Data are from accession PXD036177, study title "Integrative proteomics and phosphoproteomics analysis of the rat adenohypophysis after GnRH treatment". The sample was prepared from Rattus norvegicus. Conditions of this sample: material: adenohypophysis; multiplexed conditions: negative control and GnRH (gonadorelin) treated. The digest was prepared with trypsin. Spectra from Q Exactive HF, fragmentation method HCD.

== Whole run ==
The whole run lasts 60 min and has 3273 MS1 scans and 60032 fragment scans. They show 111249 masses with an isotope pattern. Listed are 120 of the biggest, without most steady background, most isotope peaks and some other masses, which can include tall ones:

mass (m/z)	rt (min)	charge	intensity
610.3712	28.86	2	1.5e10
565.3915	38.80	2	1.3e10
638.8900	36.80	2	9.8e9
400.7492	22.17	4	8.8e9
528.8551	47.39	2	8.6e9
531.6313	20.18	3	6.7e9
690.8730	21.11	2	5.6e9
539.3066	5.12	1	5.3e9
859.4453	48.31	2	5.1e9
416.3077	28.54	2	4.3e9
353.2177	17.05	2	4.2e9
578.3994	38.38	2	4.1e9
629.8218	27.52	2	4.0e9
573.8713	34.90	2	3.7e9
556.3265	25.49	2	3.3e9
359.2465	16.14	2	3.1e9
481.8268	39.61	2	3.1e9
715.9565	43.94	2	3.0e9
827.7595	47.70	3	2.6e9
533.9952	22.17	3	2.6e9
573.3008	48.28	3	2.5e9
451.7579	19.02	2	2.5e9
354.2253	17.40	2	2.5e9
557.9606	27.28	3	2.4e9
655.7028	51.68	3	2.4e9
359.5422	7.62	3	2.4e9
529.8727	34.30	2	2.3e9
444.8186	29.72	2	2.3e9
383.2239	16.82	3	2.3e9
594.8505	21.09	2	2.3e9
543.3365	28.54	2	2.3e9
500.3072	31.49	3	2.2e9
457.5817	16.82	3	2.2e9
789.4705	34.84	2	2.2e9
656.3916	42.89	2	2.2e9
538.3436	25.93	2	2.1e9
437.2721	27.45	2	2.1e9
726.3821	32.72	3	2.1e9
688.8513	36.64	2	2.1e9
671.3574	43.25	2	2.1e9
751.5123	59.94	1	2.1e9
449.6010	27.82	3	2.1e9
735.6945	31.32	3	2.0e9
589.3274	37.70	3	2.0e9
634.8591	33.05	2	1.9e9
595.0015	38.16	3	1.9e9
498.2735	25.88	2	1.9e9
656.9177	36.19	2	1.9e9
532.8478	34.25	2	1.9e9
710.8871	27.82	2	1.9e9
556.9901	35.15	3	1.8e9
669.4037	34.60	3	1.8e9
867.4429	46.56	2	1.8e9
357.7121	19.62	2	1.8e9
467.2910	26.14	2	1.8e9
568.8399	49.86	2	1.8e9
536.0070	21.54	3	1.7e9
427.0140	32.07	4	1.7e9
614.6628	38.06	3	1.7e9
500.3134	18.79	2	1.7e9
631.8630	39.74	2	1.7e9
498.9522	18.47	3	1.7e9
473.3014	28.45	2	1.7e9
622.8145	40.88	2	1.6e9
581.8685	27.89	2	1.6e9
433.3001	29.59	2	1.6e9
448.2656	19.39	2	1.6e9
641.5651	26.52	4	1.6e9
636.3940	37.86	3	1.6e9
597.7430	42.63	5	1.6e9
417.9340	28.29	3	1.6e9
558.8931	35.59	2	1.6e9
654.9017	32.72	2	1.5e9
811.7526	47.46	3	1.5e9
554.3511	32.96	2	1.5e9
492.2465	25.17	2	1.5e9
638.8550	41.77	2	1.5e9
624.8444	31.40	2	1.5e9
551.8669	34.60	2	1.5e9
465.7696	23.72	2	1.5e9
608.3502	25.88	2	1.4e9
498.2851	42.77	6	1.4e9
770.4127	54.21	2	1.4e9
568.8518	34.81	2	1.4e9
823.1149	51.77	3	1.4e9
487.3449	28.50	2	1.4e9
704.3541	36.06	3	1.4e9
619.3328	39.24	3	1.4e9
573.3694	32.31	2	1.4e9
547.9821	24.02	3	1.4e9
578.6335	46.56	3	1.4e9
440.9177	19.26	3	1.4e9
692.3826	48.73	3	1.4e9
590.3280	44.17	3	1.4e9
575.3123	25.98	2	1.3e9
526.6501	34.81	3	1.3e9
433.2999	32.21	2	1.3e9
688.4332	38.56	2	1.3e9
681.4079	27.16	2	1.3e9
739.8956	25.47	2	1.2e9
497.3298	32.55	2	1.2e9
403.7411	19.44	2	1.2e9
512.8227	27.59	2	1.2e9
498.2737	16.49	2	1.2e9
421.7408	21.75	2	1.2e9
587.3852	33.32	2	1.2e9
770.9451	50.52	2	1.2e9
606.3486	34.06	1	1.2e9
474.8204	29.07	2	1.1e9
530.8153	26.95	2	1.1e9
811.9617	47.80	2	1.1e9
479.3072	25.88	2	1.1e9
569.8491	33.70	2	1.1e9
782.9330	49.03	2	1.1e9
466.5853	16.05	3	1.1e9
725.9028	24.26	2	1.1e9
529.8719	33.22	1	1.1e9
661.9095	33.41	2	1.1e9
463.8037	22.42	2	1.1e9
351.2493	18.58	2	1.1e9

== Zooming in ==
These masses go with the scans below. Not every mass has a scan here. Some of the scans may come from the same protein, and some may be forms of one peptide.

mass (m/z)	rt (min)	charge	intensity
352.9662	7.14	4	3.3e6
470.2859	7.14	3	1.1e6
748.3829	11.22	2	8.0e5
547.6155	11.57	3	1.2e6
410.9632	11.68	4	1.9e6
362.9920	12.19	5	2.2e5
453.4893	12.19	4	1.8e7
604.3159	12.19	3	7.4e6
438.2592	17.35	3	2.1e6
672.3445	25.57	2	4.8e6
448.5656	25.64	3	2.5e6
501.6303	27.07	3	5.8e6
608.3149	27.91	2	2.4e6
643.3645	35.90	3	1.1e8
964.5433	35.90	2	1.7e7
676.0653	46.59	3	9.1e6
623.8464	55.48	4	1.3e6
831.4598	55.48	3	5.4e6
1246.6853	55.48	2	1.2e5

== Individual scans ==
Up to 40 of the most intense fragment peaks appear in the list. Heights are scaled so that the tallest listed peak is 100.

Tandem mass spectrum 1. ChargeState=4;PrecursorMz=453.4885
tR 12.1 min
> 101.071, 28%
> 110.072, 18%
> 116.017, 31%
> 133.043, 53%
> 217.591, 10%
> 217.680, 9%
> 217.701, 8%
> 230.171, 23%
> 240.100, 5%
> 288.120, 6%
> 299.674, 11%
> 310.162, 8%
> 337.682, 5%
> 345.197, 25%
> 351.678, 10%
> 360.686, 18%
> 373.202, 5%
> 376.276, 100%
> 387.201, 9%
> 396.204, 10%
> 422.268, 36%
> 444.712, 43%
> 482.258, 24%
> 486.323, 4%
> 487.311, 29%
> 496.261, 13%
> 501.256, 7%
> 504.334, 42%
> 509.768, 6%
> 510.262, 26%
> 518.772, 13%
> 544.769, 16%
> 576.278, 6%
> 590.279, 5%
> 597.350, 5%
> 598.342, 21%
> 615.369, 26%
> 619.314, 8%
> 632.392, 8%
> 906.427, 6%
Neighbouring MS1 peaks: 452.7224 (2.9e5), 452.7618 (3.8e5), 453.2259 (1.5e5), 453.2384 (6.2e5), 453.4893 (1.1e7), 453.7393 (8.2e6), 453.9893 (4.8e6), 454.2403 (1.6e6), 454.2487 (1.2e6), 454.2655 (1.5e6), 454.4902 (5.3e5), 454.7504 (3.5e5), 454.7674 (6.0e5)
Peak assignments:
- 376.276: y1
- 133.043: immonium C(cam)
- 444.712: b6-H2O^2
- 504.334: y2
- 487.311: y2-NH3
- 101.071: immonium Q
- 510.262: b7^2
- 615.369: y3-NH3
- 345.197: b1
- 482.258: b2
- 230.171: whole tag
- 360.686: b4^2
- 110.072: immonium H
- 396.204: b5^2
- 351.678: b4-H2O^2
- 387.201: b5-H2O^2
- 619.314: b3
- 632.392: y3
- 310.162: b3^2
- 501.256: b7-H2O^2
- 288.120: internal TAD
- 906.427: b6
- 590.279: b8^2
- 486.323: y2-H2O
Leading candidate: (+229.16)-DHHTADLC(+57.02)QQK(+229.16) [confident]
Source protein: Protein-glutamine gamma-glutamyltransferase 2 (Tgm2, Q9WVJ6)

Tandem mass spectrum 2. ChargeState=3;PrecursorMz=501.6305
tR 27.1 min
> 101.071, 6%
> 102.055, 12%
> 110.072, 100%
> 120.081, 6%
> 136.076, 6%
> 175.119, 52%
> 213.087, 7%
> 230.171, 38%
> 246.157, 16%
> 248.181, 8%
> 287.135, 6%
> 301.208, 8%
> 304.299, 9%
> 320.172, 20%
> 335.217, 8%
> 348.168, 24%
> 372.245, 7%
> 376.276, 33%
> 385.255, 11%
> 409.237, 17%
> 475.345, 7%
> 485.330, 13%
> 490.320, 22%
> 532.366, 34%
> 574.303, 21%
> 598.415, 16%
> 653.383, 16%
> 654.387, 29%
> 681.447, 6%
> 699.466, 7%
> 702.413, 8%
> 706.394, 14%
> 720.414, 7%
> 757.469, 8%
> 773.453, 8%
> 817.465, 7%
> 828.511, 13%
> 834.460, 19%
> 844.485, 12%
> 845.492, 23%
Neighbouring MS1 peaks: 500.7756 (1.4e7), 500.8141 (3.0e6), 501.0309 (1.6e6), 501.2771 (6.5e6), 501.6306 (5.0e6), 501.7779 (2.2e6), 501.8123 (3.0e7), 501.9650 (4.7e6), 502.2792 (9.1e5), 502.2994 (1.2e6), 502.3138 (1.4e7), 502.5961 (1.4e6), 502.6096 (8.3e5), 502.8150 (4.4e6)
Peak assignments:
- 110.072: immonium H
- 230.171: whole tag
- 532.366: y3
- 376.276: y1
- 490.320: b2
- 834.460: b5
- 706.394: b4
- 102.055: immonium E
- 335.217: y4^2
- 475.345: y2
- 101.071: immonium Q
- 120.081: immonium F
Leading candidate: (+229.16)-FLSEQHGVK(+229.16) [confident]
Source protein: heparosan-N-sulfate-glucuronate 5-epimerase (Glce, A6J572)

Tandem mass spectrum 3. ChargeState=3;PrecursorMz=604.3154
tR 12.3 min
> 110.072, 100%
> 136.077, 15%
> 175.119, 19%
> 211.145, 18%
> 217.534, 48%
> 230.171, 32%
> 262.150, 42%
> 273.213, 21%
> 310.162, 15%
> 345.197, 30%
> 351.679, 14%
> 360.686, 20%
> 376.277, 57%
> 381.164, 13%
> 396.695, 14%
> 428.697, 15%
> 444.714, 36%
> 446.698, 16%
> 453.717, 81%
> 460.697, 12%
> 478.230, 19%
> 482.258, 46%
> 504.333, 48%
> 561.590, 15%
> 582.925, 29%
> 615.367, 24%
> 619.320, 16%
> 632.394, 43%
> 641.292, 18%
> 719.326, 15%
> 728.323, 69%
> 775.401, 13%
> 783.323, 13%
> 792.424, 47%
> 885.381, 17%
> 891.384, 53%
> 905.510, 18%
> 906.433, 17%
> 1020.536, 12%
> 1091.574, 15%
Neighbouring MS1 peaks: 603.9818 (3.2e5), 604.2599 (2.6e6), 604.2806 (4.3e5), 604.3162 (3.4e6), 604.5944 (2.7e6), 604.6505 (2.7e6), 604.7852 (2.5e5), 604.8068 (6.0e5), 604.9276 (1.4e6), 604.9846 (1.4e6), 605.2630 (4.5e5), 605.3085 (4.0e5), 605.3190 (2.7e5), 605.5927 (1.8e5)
Same neutral mass as scan 1, in a different charge state and at about the same time. The peaks in common include scan 1's b2, b3, b3^2, b4^2, b6, y1, y2 and y3.
Peak assignments:
- 110.072: immonium H
- 453.717: b6^2
- 376.277: y1
- 504.333: y2
- 792.424: y4
- 482.258: b2
- 632.394: y3
- 444.714: b6-H2O^2
- 230.171: whole tag
- 345.197: b1
- 615.367: y3-NH3
- 360.686: b4^2
- 905.510: y5
- 906.433: b6
- 619.320: b3
- 310.162: b3^2
- 1091.574: y7
- 351.679: b4-H2O^2
- 775.401: y4-NH3
- 1020.536: y6
Leading candidate: (+229.16)-DHHTADLC(+57.02)QQK(+229.16) [confident]
Source protein: Protein-glutamine gamma-glutamyltransferase 2 (Tgm2, Q9WVJ6)

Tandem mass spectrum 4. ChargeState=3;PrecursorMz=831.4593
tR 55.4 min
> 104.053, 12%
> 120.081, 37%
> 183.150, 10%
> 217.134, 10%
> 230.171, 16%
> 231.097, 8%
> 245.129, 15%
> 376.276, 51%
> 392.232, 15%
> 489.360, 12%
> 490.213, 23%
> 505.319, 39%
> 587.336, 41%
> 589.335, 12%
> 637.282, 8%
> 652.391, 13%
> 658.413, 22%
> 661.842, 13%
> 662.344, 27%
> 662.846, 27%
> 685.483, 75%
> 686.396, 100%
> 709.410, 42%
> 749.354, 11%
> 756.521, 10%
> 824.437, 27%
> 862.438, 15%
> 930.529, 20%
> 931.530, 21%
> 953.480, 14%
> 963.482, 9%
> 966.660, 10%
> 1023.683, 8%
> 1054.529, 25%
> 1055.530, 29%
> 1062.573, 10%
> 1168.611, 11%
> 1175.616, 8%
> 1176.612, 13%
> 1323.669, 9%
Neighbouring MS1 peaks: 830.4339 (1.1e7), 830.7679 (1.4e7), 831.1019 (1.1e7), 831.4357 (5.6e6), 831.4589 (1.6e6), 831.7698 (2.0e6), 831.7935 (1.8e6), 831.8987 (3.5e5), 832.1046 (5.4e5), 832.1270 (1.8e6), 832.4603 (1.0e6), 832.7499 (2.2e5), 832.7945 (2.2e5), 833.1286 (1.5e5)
Peak assignments:
- 685.483: y4
- 376.276: y1
- 120.081: immonium F
- 230.171: whole tag
- 862.438: b5
- 104.053: immonium M
- 489.360: y2
- 749.354: b4
- 966.660: y7
- 756.521: y5
- 963.482: b6
- 1023.683: y8
Leading candidate: (+229.16)-DMLC(+57.02)ITEETFGPLAPVIK(+229.16) [confident]
Source protein: a variant or close relative of Succinate-semialdehyde dehydrogenase, mitochondrial (Aldh5a1, P51650)

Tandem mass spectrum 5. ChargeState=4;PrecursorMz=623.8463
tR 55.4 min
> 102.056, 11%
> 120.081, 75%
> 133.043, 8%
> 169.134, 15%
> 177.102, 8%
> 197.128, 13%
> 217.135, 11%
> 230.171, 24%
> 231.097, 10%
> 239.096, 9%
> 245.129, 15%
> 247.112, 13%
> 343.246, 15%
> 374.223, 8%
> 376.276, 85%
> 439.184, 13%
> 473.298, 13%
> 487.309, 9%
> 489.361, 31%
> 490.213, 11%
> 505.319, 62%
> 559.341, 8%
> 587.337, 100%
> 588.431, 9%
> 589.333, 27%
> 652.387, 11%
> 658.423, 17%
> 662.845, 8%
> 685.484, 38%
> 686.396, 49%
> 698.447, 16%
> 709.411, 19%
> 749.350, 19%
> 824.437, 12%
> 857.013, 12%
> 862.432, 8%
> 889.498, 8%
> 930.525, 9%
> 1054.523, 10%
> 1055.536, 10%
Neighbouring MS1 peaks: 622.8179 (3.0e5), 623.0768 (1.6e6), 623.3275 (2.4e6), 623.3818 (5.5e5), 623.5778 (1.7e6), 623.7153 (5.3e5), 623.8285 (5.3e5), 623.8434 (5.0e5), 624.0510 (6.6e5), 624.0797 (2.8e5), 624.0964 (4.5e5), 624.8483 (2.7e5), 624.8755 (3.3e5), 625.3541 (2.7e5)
The same neutral mass as scan 4, in a different charge state and at about the same time. The peaks in common include that scan's b4, b5, y1, y2 and y4.
Peak assignments:
- 376.276: y1
- 120.081: immonium F
- 685.484: y4
- 489.361: y2
- 589.333: b3
- 230.171: whole tag
- 749.350: b4
- 343.246: y4^2
- 102.056: immonium E
- 588.431: y3
- 862.432: b5
- 133.043: immonium C(cam)
Leading candidate: (+229.16)-DMLC(+57.02)ITEETFGPLAPVIK(+229.16) [fairly confident]
Source protein: a variant or close relative of Succinate-semialdehyde dehydrogenase, mitochondrial (Aldh5a1, P51650)

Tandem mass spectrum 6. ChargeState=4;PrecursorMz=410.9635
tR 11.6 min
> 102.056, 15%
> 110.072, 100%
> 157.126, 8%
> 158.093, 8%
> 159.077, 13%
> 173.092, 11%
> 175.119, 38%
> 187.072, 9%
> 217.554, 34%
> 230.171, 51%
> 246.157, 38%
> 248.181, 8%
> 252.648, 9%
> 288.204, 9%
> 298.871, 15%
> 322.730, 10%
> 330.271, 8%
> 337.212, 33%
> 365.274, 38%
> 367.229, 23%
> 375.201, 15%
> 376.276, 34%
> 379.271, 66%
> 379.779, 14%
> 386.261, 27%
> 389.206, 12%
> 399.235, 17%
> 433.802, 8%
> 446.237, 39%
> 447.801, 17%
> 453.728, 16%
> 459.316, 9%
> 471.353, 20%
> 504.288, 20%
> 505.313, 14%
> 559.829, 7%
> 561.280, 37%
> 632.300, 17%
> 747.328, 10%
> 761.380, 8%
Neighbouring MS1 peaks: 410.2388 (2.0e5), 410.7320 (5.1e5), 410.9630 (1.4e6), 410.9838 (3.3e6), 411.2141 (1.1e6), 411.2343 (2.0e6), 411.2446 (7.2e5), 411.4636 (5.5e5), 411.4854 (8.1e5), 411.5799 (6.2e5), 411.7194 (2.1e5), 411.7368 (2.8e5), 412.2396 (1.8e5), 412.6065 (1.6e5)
Peak assignments:
- 110.072: immonium H
- 230.171: whole tag
- 376.276: y1
- 367.229: b1
- 504.288: b2
- 453.728: b5^2
- 102.056: immonium E
- 389.206: b4^2
- 252.648: b2^2
- 459.316: y2-CH4SO
Leading candidate: (+229.16)-HHLC(+57.02)EPDM(+15.99)K(+229.16) [confident]
Source protein: MMS19 nucleotide excision repair protein (Mms19, M0R6T4)

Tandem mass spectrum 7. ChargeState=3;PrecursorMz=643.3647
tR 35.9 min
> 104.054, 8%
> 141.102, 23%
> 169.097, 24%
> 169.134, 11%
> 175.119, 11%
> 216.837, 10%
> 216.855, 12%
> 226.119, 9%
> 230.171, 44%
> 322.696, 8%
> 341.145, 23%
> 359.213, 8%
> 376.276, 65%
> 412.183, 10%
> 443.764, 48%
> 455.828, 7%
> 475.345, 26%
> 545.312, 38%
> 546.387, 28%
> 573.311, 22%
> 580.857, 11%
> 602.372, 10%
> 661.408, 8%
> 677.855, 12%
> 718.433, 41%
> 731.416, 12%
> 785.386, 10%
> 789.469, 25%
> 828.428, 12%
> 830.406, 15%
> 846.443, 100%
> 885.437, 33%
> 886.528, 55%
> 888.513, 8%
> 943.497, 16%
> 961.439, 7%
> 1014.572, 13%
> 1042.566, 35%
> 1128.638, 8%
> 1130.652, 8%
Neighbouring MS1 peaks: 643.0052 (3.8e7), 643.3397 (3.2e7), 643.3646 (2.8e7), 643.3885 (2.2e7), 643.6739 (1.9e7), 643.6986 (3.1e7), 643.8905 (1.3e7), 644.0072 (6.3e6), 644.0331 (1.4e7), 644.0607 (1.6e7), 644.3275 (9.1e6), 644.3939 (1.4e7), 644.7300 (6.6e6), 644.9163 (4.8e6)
Peak assignments:
- 846.443: b6
- 376.276: y1
- 886.528: y7
- 443.764: y7^2
- 230.171: whole tag
- 718.433: y5
- 545.312: b3
- 1042.566: b8
- 546.387: y3
- 475.345: y2
- 789.469: y6
- 169.097: internal PA
- 341.145: internal PAGD
- 141.102: internal PA-CO
- 943.497: b7
- 1014.572: a8
- 731.416: b5
- 828.428: b6-H2O
- 412.183: internal PAGDA
- 226.119: internal PAG
- 322.696: y4-NH3^2
- 661.408: y4
Leading candidate: (+229.16)-SVEVSDPVPAGDAVK(+229.16) [confident]
Source protein: Protein-glutamine gamma-glutamyltransferase 2 (Tgm2, Q9WVJ6)

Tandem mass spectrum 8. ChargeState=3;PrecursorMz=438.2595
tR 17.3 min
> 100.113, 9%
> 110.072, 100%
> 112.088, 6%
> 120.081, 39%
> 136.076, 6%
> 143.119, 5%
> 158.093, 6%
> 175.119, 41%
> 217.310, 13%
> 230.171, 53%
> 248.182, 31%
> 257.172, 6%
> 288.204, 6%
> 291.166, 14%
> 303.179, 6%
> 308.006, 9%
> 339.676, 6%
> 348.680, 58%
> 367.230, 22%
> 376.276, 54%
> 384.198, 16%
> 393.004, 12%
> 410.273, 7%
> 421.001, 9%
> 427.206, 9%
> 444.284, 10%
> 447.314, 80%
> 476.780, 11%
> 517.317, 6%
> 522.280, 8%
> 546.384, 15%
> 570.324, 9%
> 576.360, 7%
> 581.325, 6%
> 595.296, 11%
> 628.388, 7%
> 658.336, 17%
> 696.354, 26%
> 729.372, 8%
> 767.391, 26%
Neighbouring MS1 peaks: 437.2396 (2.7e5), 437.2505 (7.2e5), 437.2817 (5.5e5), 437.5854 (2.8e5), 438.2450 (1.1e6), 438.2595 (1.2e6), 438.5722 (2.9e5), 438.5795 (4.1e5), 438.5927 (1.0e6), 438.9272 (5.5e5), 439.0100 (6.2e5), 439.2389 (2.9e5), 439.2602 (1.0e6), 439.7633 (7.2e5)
Peak assignments:
- 110.072: immonium H
- 447.314: y2
- 348.680: b4^2
- 376.276: y1
- 230.171: whole tag
- 767.391: b5
- 696.354: b4
- 367.230: b1
- 384.198: b5^2
- 546.384: y3
- 291.166: b3^2
- 339.676: b4-H2O^2
- 581.325: b3
Leading candidate: (+229.16)-HVN(+0.98)DAVAK(+229.16) [confident]
Source protein: Succinate-semialdehyde dehydrogenase, mitochondrial (Aldh5a1, P51650)

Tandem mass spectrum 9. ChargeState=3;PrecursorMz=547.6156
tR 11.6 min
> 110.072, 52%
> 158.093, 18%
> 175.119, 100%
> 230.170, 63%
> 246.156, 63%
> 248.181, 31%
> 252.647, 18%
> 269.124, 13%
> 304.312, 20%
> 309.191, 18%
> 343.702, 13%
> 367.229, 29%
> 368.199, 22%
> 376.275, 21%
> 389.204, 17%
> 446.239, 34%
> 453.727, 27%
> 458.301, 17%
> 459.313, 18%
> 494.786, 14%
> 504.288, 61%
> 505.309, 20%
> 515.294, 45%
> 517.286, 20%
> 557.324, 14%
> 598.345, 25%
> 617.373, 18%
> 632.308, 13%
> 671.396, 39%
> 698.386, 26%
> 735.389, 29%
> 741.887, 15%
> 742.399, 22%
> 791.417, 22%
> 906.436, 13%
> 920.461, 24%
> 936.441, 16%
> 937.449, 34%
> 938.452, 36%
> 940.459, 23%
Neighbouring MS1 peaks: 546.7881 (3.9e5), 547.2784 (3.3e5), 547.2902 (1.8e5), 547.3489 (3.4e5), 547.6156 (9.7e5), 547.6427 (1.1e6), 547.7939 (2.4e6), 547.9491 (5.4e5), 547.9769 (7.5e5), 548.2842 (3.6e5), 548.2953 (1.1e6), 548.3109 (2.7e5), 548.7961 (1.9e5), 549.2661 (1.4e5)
Same neutral mass as scan 6, at another charge and at about the same time. Recurring here: scan 6's b1, b2, b2^2, b4^2, b5^2 and y1.
Peak assignments:
- 230.170: whole tag
- 504.288: b2
- 110.072: immonium H
- 671.396: y4-CH4SO
- 367.229: b1
- 735.389: y4
- 453.727: b5^2
- 368.199: y4^2
- 376.275: y1
- 309.191: b3^2
- 252.647: b2^2
- 617.373: b3
- 459.313: y2-CH4SO
- 389.204: b4^2
- 906.436: b5
Leading candidate: (+229.16)-HHLC(+57.02)EPDM(+15.99)K(+229.16) [confident]
Source protein: MMS19 nucleotide excision repair protein (Mms19, M0R6T4)

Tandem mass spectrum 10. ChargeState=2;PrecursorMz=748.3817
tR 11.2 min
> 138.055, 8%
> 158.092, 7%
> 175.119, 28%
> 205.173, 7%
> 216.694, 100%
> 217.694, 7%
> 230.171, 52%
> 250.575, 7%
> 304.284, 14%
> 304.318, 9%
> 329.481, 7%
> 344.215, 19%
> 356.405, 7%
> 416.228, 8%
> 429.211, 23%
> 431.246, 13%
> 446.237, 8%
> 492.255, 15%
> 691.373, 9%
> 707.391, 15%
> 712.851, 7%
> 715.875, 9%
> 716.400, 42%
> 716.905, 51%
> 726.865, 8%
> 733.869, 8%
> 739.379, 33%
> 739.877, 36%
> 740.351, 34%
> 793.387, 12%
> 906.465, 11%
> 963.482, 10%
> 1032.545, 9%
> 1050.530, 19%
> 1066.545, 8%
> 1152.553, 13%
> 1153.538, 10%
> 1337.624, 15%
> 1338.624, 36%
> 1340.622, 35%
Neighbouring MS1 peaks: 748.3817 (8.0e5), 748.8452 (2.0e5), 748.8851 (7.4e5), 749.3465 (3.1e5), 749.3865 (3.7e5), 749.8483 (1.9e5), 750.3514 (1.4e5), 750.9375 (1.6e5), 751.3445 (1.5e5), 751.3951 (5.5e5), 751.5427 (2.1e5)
Peak assignments:
- 230.171: whole tag
- 739.877: parent-NH3^2
- 739.379: parent-H2O^2
- 175.119: y1
- 429.211: y4-NH3
- 344.215: b1
- 1050.530: b9
- 431.246: b2
- 1152.553: y12
- 793.387: b6
- 446.237: y4
- 158.092: y1-NH3
Leading candidate: (+229.16)-NSSSSTIGSPSSR [confident]
Source protein: Vacuolar protein sorting 13 homolog D (Vps13d, A0A8I6GHP9)

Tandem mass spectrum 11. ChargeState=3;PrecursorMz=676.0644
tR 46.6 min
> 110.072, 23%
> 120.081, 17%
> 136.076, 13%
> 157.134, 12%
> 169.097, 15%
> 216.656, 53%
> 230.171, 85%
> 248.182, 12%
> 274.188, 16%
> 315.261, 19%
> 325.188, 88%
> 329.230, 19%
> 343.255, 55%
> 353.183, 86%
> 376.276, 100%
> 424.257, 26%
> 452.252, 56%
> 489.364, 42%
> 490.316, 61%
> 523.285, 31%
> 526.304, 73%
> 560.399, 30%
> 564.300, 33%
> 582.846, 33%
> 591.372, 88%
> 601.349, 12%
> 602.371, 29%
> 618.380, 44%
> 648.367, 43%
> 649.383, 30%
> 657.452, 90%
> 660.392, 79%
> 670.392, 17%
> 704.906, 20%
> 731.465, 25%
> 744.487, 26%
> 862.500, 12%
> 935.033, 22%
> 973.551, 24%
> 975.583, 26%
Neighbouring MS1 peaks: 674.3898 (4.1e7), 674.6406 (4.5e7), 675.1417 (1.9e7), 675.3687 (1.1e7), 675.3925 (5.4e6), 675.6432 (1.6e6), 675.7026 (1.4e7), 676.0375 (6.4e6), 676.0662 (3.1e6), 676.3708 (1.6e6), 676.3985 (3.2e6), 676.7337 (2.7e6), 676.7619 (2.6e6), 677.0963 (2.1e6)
Peak assignments:
- 376.276: y1
- 230.171: whole tag
- 526.304: b4^2
- 490.316: y2
- 618.380: y3
- 648.367: b6^2
- 582.846: b5^2
- 975.583: y6
- 731.465: y4
- 704.906: b7^2
- 670.392: parent-NH3^3
- 136.076: immonium Y
- 862.500: y5
- 601.349: y3-NH3
Leading candidate: (+229.16)-K(+229.16)WYDLMIQNK(+229.16) [confident]
Source protein: Succinate-semialdehyde dehydrogenase, mitochondrial (Aldh5a1, P51650)

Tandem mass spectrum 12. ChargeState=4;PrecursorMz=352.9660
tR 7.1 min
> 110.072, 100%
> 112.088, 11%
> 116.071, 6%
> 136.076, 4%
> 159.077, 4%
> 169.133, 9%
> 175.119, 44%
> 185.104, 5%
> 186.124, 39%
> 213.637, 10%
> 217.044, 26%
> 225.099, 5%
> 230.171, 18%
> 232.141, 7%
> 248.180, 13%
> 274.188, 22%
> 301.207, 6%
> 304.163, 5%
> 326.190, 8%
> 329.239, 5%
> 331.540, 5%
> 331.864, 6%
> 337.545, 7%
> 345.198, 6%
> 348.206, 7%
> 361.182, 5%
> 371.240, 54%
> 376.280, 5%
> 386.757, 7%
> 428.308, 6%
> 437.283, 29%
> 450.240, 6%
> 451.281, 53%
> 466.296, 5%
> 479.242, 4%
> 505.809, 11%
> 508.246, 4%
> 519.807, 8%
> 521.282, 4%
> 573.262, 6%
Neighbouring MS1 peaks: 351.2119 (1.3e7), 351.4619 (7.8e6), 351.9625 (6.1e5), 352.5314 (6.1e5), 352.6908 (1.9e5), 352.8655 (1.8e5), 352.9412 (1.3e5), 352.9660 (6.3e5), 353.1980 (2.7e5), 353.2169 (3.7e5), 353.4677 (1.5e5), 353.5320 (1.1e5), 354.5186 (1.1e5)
Peak assignments:
- 110.072: immonium H
- 371.240: y3
- 451.281: b4^2
- 175.119: y1
- 186.124: y3^2
- 274.188: y2
- 230.171: whole tag
- 112.088: immonium R-NH3
- 519.807: b5^2
- 386.757: b3^2
Leading candidate: (+229.16)-QK(+229.16)GEHPVR [fairly confident]
Source protein: Supervillin (Svil, A0A8I6GFU3)

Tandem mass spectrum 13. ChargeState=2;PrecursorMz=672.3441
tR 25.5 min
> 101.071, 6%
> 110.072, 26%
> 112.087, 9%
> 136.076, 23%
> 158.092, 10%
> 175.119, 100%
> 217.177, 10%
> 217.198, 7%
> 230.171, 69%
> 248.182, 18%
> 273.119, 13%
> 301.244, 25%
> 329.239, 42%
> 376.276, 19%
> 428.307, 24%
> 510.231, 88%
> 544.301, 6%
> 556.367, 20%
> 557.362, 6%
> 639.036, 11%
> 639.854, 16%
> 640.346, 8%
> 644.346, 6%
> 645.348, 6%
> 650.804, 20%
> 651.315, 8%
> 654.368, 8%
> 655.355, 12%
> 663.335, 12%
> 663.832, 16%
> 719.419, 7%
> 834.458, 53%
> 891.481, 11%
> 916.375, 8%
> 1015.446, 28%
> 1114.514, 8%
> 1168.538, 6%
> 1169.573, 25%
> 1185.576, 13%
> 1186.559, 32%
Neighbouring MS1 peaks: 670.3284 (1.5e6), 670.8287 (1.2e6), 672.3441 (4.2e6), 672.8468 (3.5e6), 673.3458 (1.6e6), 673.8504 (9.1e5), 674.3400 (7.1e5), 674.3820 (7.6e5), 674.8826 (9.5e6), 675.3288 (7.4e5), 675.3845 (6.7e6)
Peak assignments:
- 175.119: y1
- 510.231: y4
- 230.171: whole tag
- 834.458: b5
- 329.239: b1
- 1015.446: y8
- 1169.573: b8
- 301.244: a1
- 428.307: b2
- 136.076: immonium Y
- 556.367: b3
- 663.832: parent-NH3^2
- 273.119: y2-NH3
- 663.335: parent-H2O^2
- 891.481: b6
- 158.092: y1-NH3
- 112.087: immonium R-NH3
- 916.375: y7
- 101.071: immonium Q
Leading candidate: (+229.16)-VVQYDGYDR [confident]
Source protein: heparosan-N-sulfate-glucuronate 5-epimerase (Glce, A6J572)

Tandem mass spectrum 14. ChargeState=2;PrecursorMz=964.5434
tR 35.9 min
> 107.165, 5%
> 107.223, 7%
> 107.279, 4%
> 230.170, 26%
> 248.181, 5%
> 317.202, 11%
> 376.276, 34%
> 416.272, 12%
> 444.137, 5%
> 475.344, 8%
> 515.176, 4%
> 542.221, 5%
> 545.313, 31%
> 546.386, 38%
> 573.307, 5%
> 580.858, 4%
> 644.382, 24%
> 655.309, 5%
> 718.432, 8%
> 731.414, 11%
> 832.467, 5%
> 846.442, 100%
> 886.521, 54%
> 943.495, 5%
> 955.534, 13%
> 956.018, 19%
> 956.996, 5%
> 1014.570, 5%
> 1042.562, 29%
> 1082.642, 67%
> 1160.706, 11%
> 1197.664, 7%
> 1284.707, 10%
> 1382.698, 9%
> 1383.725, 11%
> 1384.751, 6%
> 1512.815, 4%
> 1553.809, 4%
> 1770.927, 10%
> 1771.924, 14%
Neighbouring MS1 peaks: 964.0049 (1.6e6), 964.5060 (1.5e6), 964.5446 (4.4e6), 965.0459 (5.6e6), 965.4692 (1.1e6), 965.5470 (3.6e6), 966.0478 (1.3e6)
Same neutral mass as scan 7, in a different charge state and at about the same time. Shared peaks include that scan's b6, b7, b8, y1, y2, y3, y5 and y7.
Peak assignments:
- 846.442: b6
- 1082.642: y9
- 886.521: y7
- 546.386: y3
- 376.276: y1
- 545.313: b3
- 1042.562: b8
- 230.170: whole tag
- 644.382: b4
- 955.534: parent-H2O^2
- 416.272: b2
- 731.414: b5
- 317.202: b1
- 1284.707: y11
- 1382.698: b12
- 718.432: y5
- 475.344: y2
- 1197.664: y10
- 943.495: b7
- 1014.570: a8
- 1512.815: y13
Leading candidate: (+229.16)-SVEVSDPVPAGDAVK(+229.16) [confident]
Source protein: Protein-glutamine gamma-glutamyltransferase 2 (Tgm2, Q9WVJ6)

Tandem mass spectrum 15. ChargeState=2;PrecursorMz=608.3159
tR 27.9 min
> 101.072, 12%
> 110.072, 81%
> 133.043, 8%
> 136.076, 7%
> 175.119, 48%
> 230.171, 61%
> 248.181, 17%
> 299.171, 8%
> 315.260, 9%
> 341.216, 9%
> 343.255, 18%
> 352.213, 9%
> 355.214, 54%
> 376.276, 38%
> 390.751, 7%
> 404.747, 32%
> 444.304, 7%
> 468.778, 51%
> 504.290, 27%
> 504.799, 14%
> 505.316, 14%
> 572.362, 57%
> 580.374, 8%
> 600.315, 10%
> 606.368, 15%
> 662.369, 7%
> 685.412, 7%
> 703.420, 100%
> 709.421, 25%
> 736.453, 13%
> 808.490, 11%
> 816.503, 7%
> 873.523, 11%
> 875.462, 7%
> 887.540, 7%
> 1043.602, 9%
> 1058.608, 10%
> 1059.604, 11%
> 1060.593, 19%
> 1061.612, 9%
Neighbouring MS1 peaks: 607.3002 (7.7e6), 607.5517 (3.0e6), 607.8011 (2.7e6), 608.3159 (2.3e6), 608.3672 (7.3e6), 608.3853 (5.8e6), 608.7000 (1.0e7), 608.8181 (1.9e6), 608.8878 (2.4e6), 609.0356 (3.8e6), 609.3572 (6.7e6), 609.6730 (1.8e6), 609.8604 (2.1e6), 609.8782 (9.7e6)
Peak assignments:
- 230.171: whole tag
- 175.119: y1
- 662.369: b4
- 136.076: immonium Y
Leading candidate: (+229.16)-DAVFYTDR [fairly confident]
Source protein: Vacuolar protein sorting 13 homolog D (Vps13d, A0A8I6GHP9)

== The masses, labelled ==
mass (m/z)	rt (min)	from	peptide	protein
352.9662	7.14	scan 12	(+229.16)-QK(+229.16)GEHPVR	Svil
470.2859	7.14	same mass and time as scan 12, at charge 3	(+229.16)-QK(+229.16)GEHPVR	Svil
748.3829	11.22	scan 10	(+229.16)-NSSSSTIGSPSSR	Vps13d
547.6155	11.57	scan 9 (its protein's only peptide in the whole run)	(+229.16)-HHLC(+57.02)EPDM(+15.99)K(+229.16)	Mms19 (rests on one peptide)
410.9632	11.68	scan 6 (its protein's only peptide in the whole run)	(+229.16)-HHLC(+57.02)EPDM(+15.99)K(+229.16)	Mms19 (rests on one peptide)
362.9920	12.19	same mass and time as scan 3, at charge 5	(+229.16)-DHHTADLC(+57.02)QQK(+229.16)	Tgm2
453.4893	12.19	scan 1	(+229.16)-DHHTADLC(+57.02)QQK(+229.16)	Tgm2
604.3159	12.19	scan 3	(+229.16)-DHHTADLC(+57.02)QQK(+229.16)	Tgm2
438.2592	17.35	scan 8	(+229.16)-HVN(+0.98)DAVAK(+229.16)	Aldh5a1
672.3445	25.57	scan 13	(+229.16)-VVQYDGYDR	Glce
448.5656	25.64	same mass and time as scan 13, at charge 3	(+229.16)-VVQYDGYDR	Glce
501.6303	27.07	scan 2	(+229.16)-FLSEQHGVK(+229.16)	Glce
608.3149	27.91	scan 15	(+229.16)-DAVFYTDR	Vps13d
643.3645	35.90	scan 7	(+229.16)-SVEVSDPVPAGDAVK(+229.16)	Tgm2
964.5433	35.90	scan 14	(+229.16)-SVEVSDPVPAGDAVK(+229.16)	Tgm2
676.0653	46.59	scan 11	(+229.16)-K(+229.16)WYDLMIQNK(+229.16)	Aldh5a1
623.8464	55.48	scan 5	(+229.16)-DMLC(+57.02)ITEETFGPLAPVIK(+229.16)	a variant or close relative of Aldh5a1
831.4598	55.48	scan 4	(+229.16)-DMLC(+57.02)ITEETFGPLAPVIK(+229.16)	a variant or close relative of Aldh5a1
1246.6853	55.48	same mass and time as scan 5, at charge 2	(+229.16)-DMLC(+57.02)ITEETFGPLAPVIK(+229.16)	a variant or close relative of Aldh5a1

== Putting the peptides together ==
- Scans 1, 3, 7 and 14: 2 peptides of Protein-glutamine gamma-glutamyltransferase 2 (Tgm2, Q9WVJ6). These scans cover residues 20-30 and 634-648 of its 686 residues.
- Scans 2 and 13: 2 peptides of heparosan-N-sulfate-glucuronate 5-epimerase (Glce, A6J572). These scans cover residues 143-151 and 480-488 of its 618 residues.
- Scans 4, 5, 8 and 11: 3 peptides of Succinate-semialdehyde dehydrogenase, mitochondrial (Aldh5a1, P51650) or of its close relatives.
- Scans 10 and 15: 2 peptides of Vacuolar protein sorting 13 homolog D (Vps13d, A0A8I6GHP9). These scans cover residues 349-356 and 3003-3015 of its 4390 residues.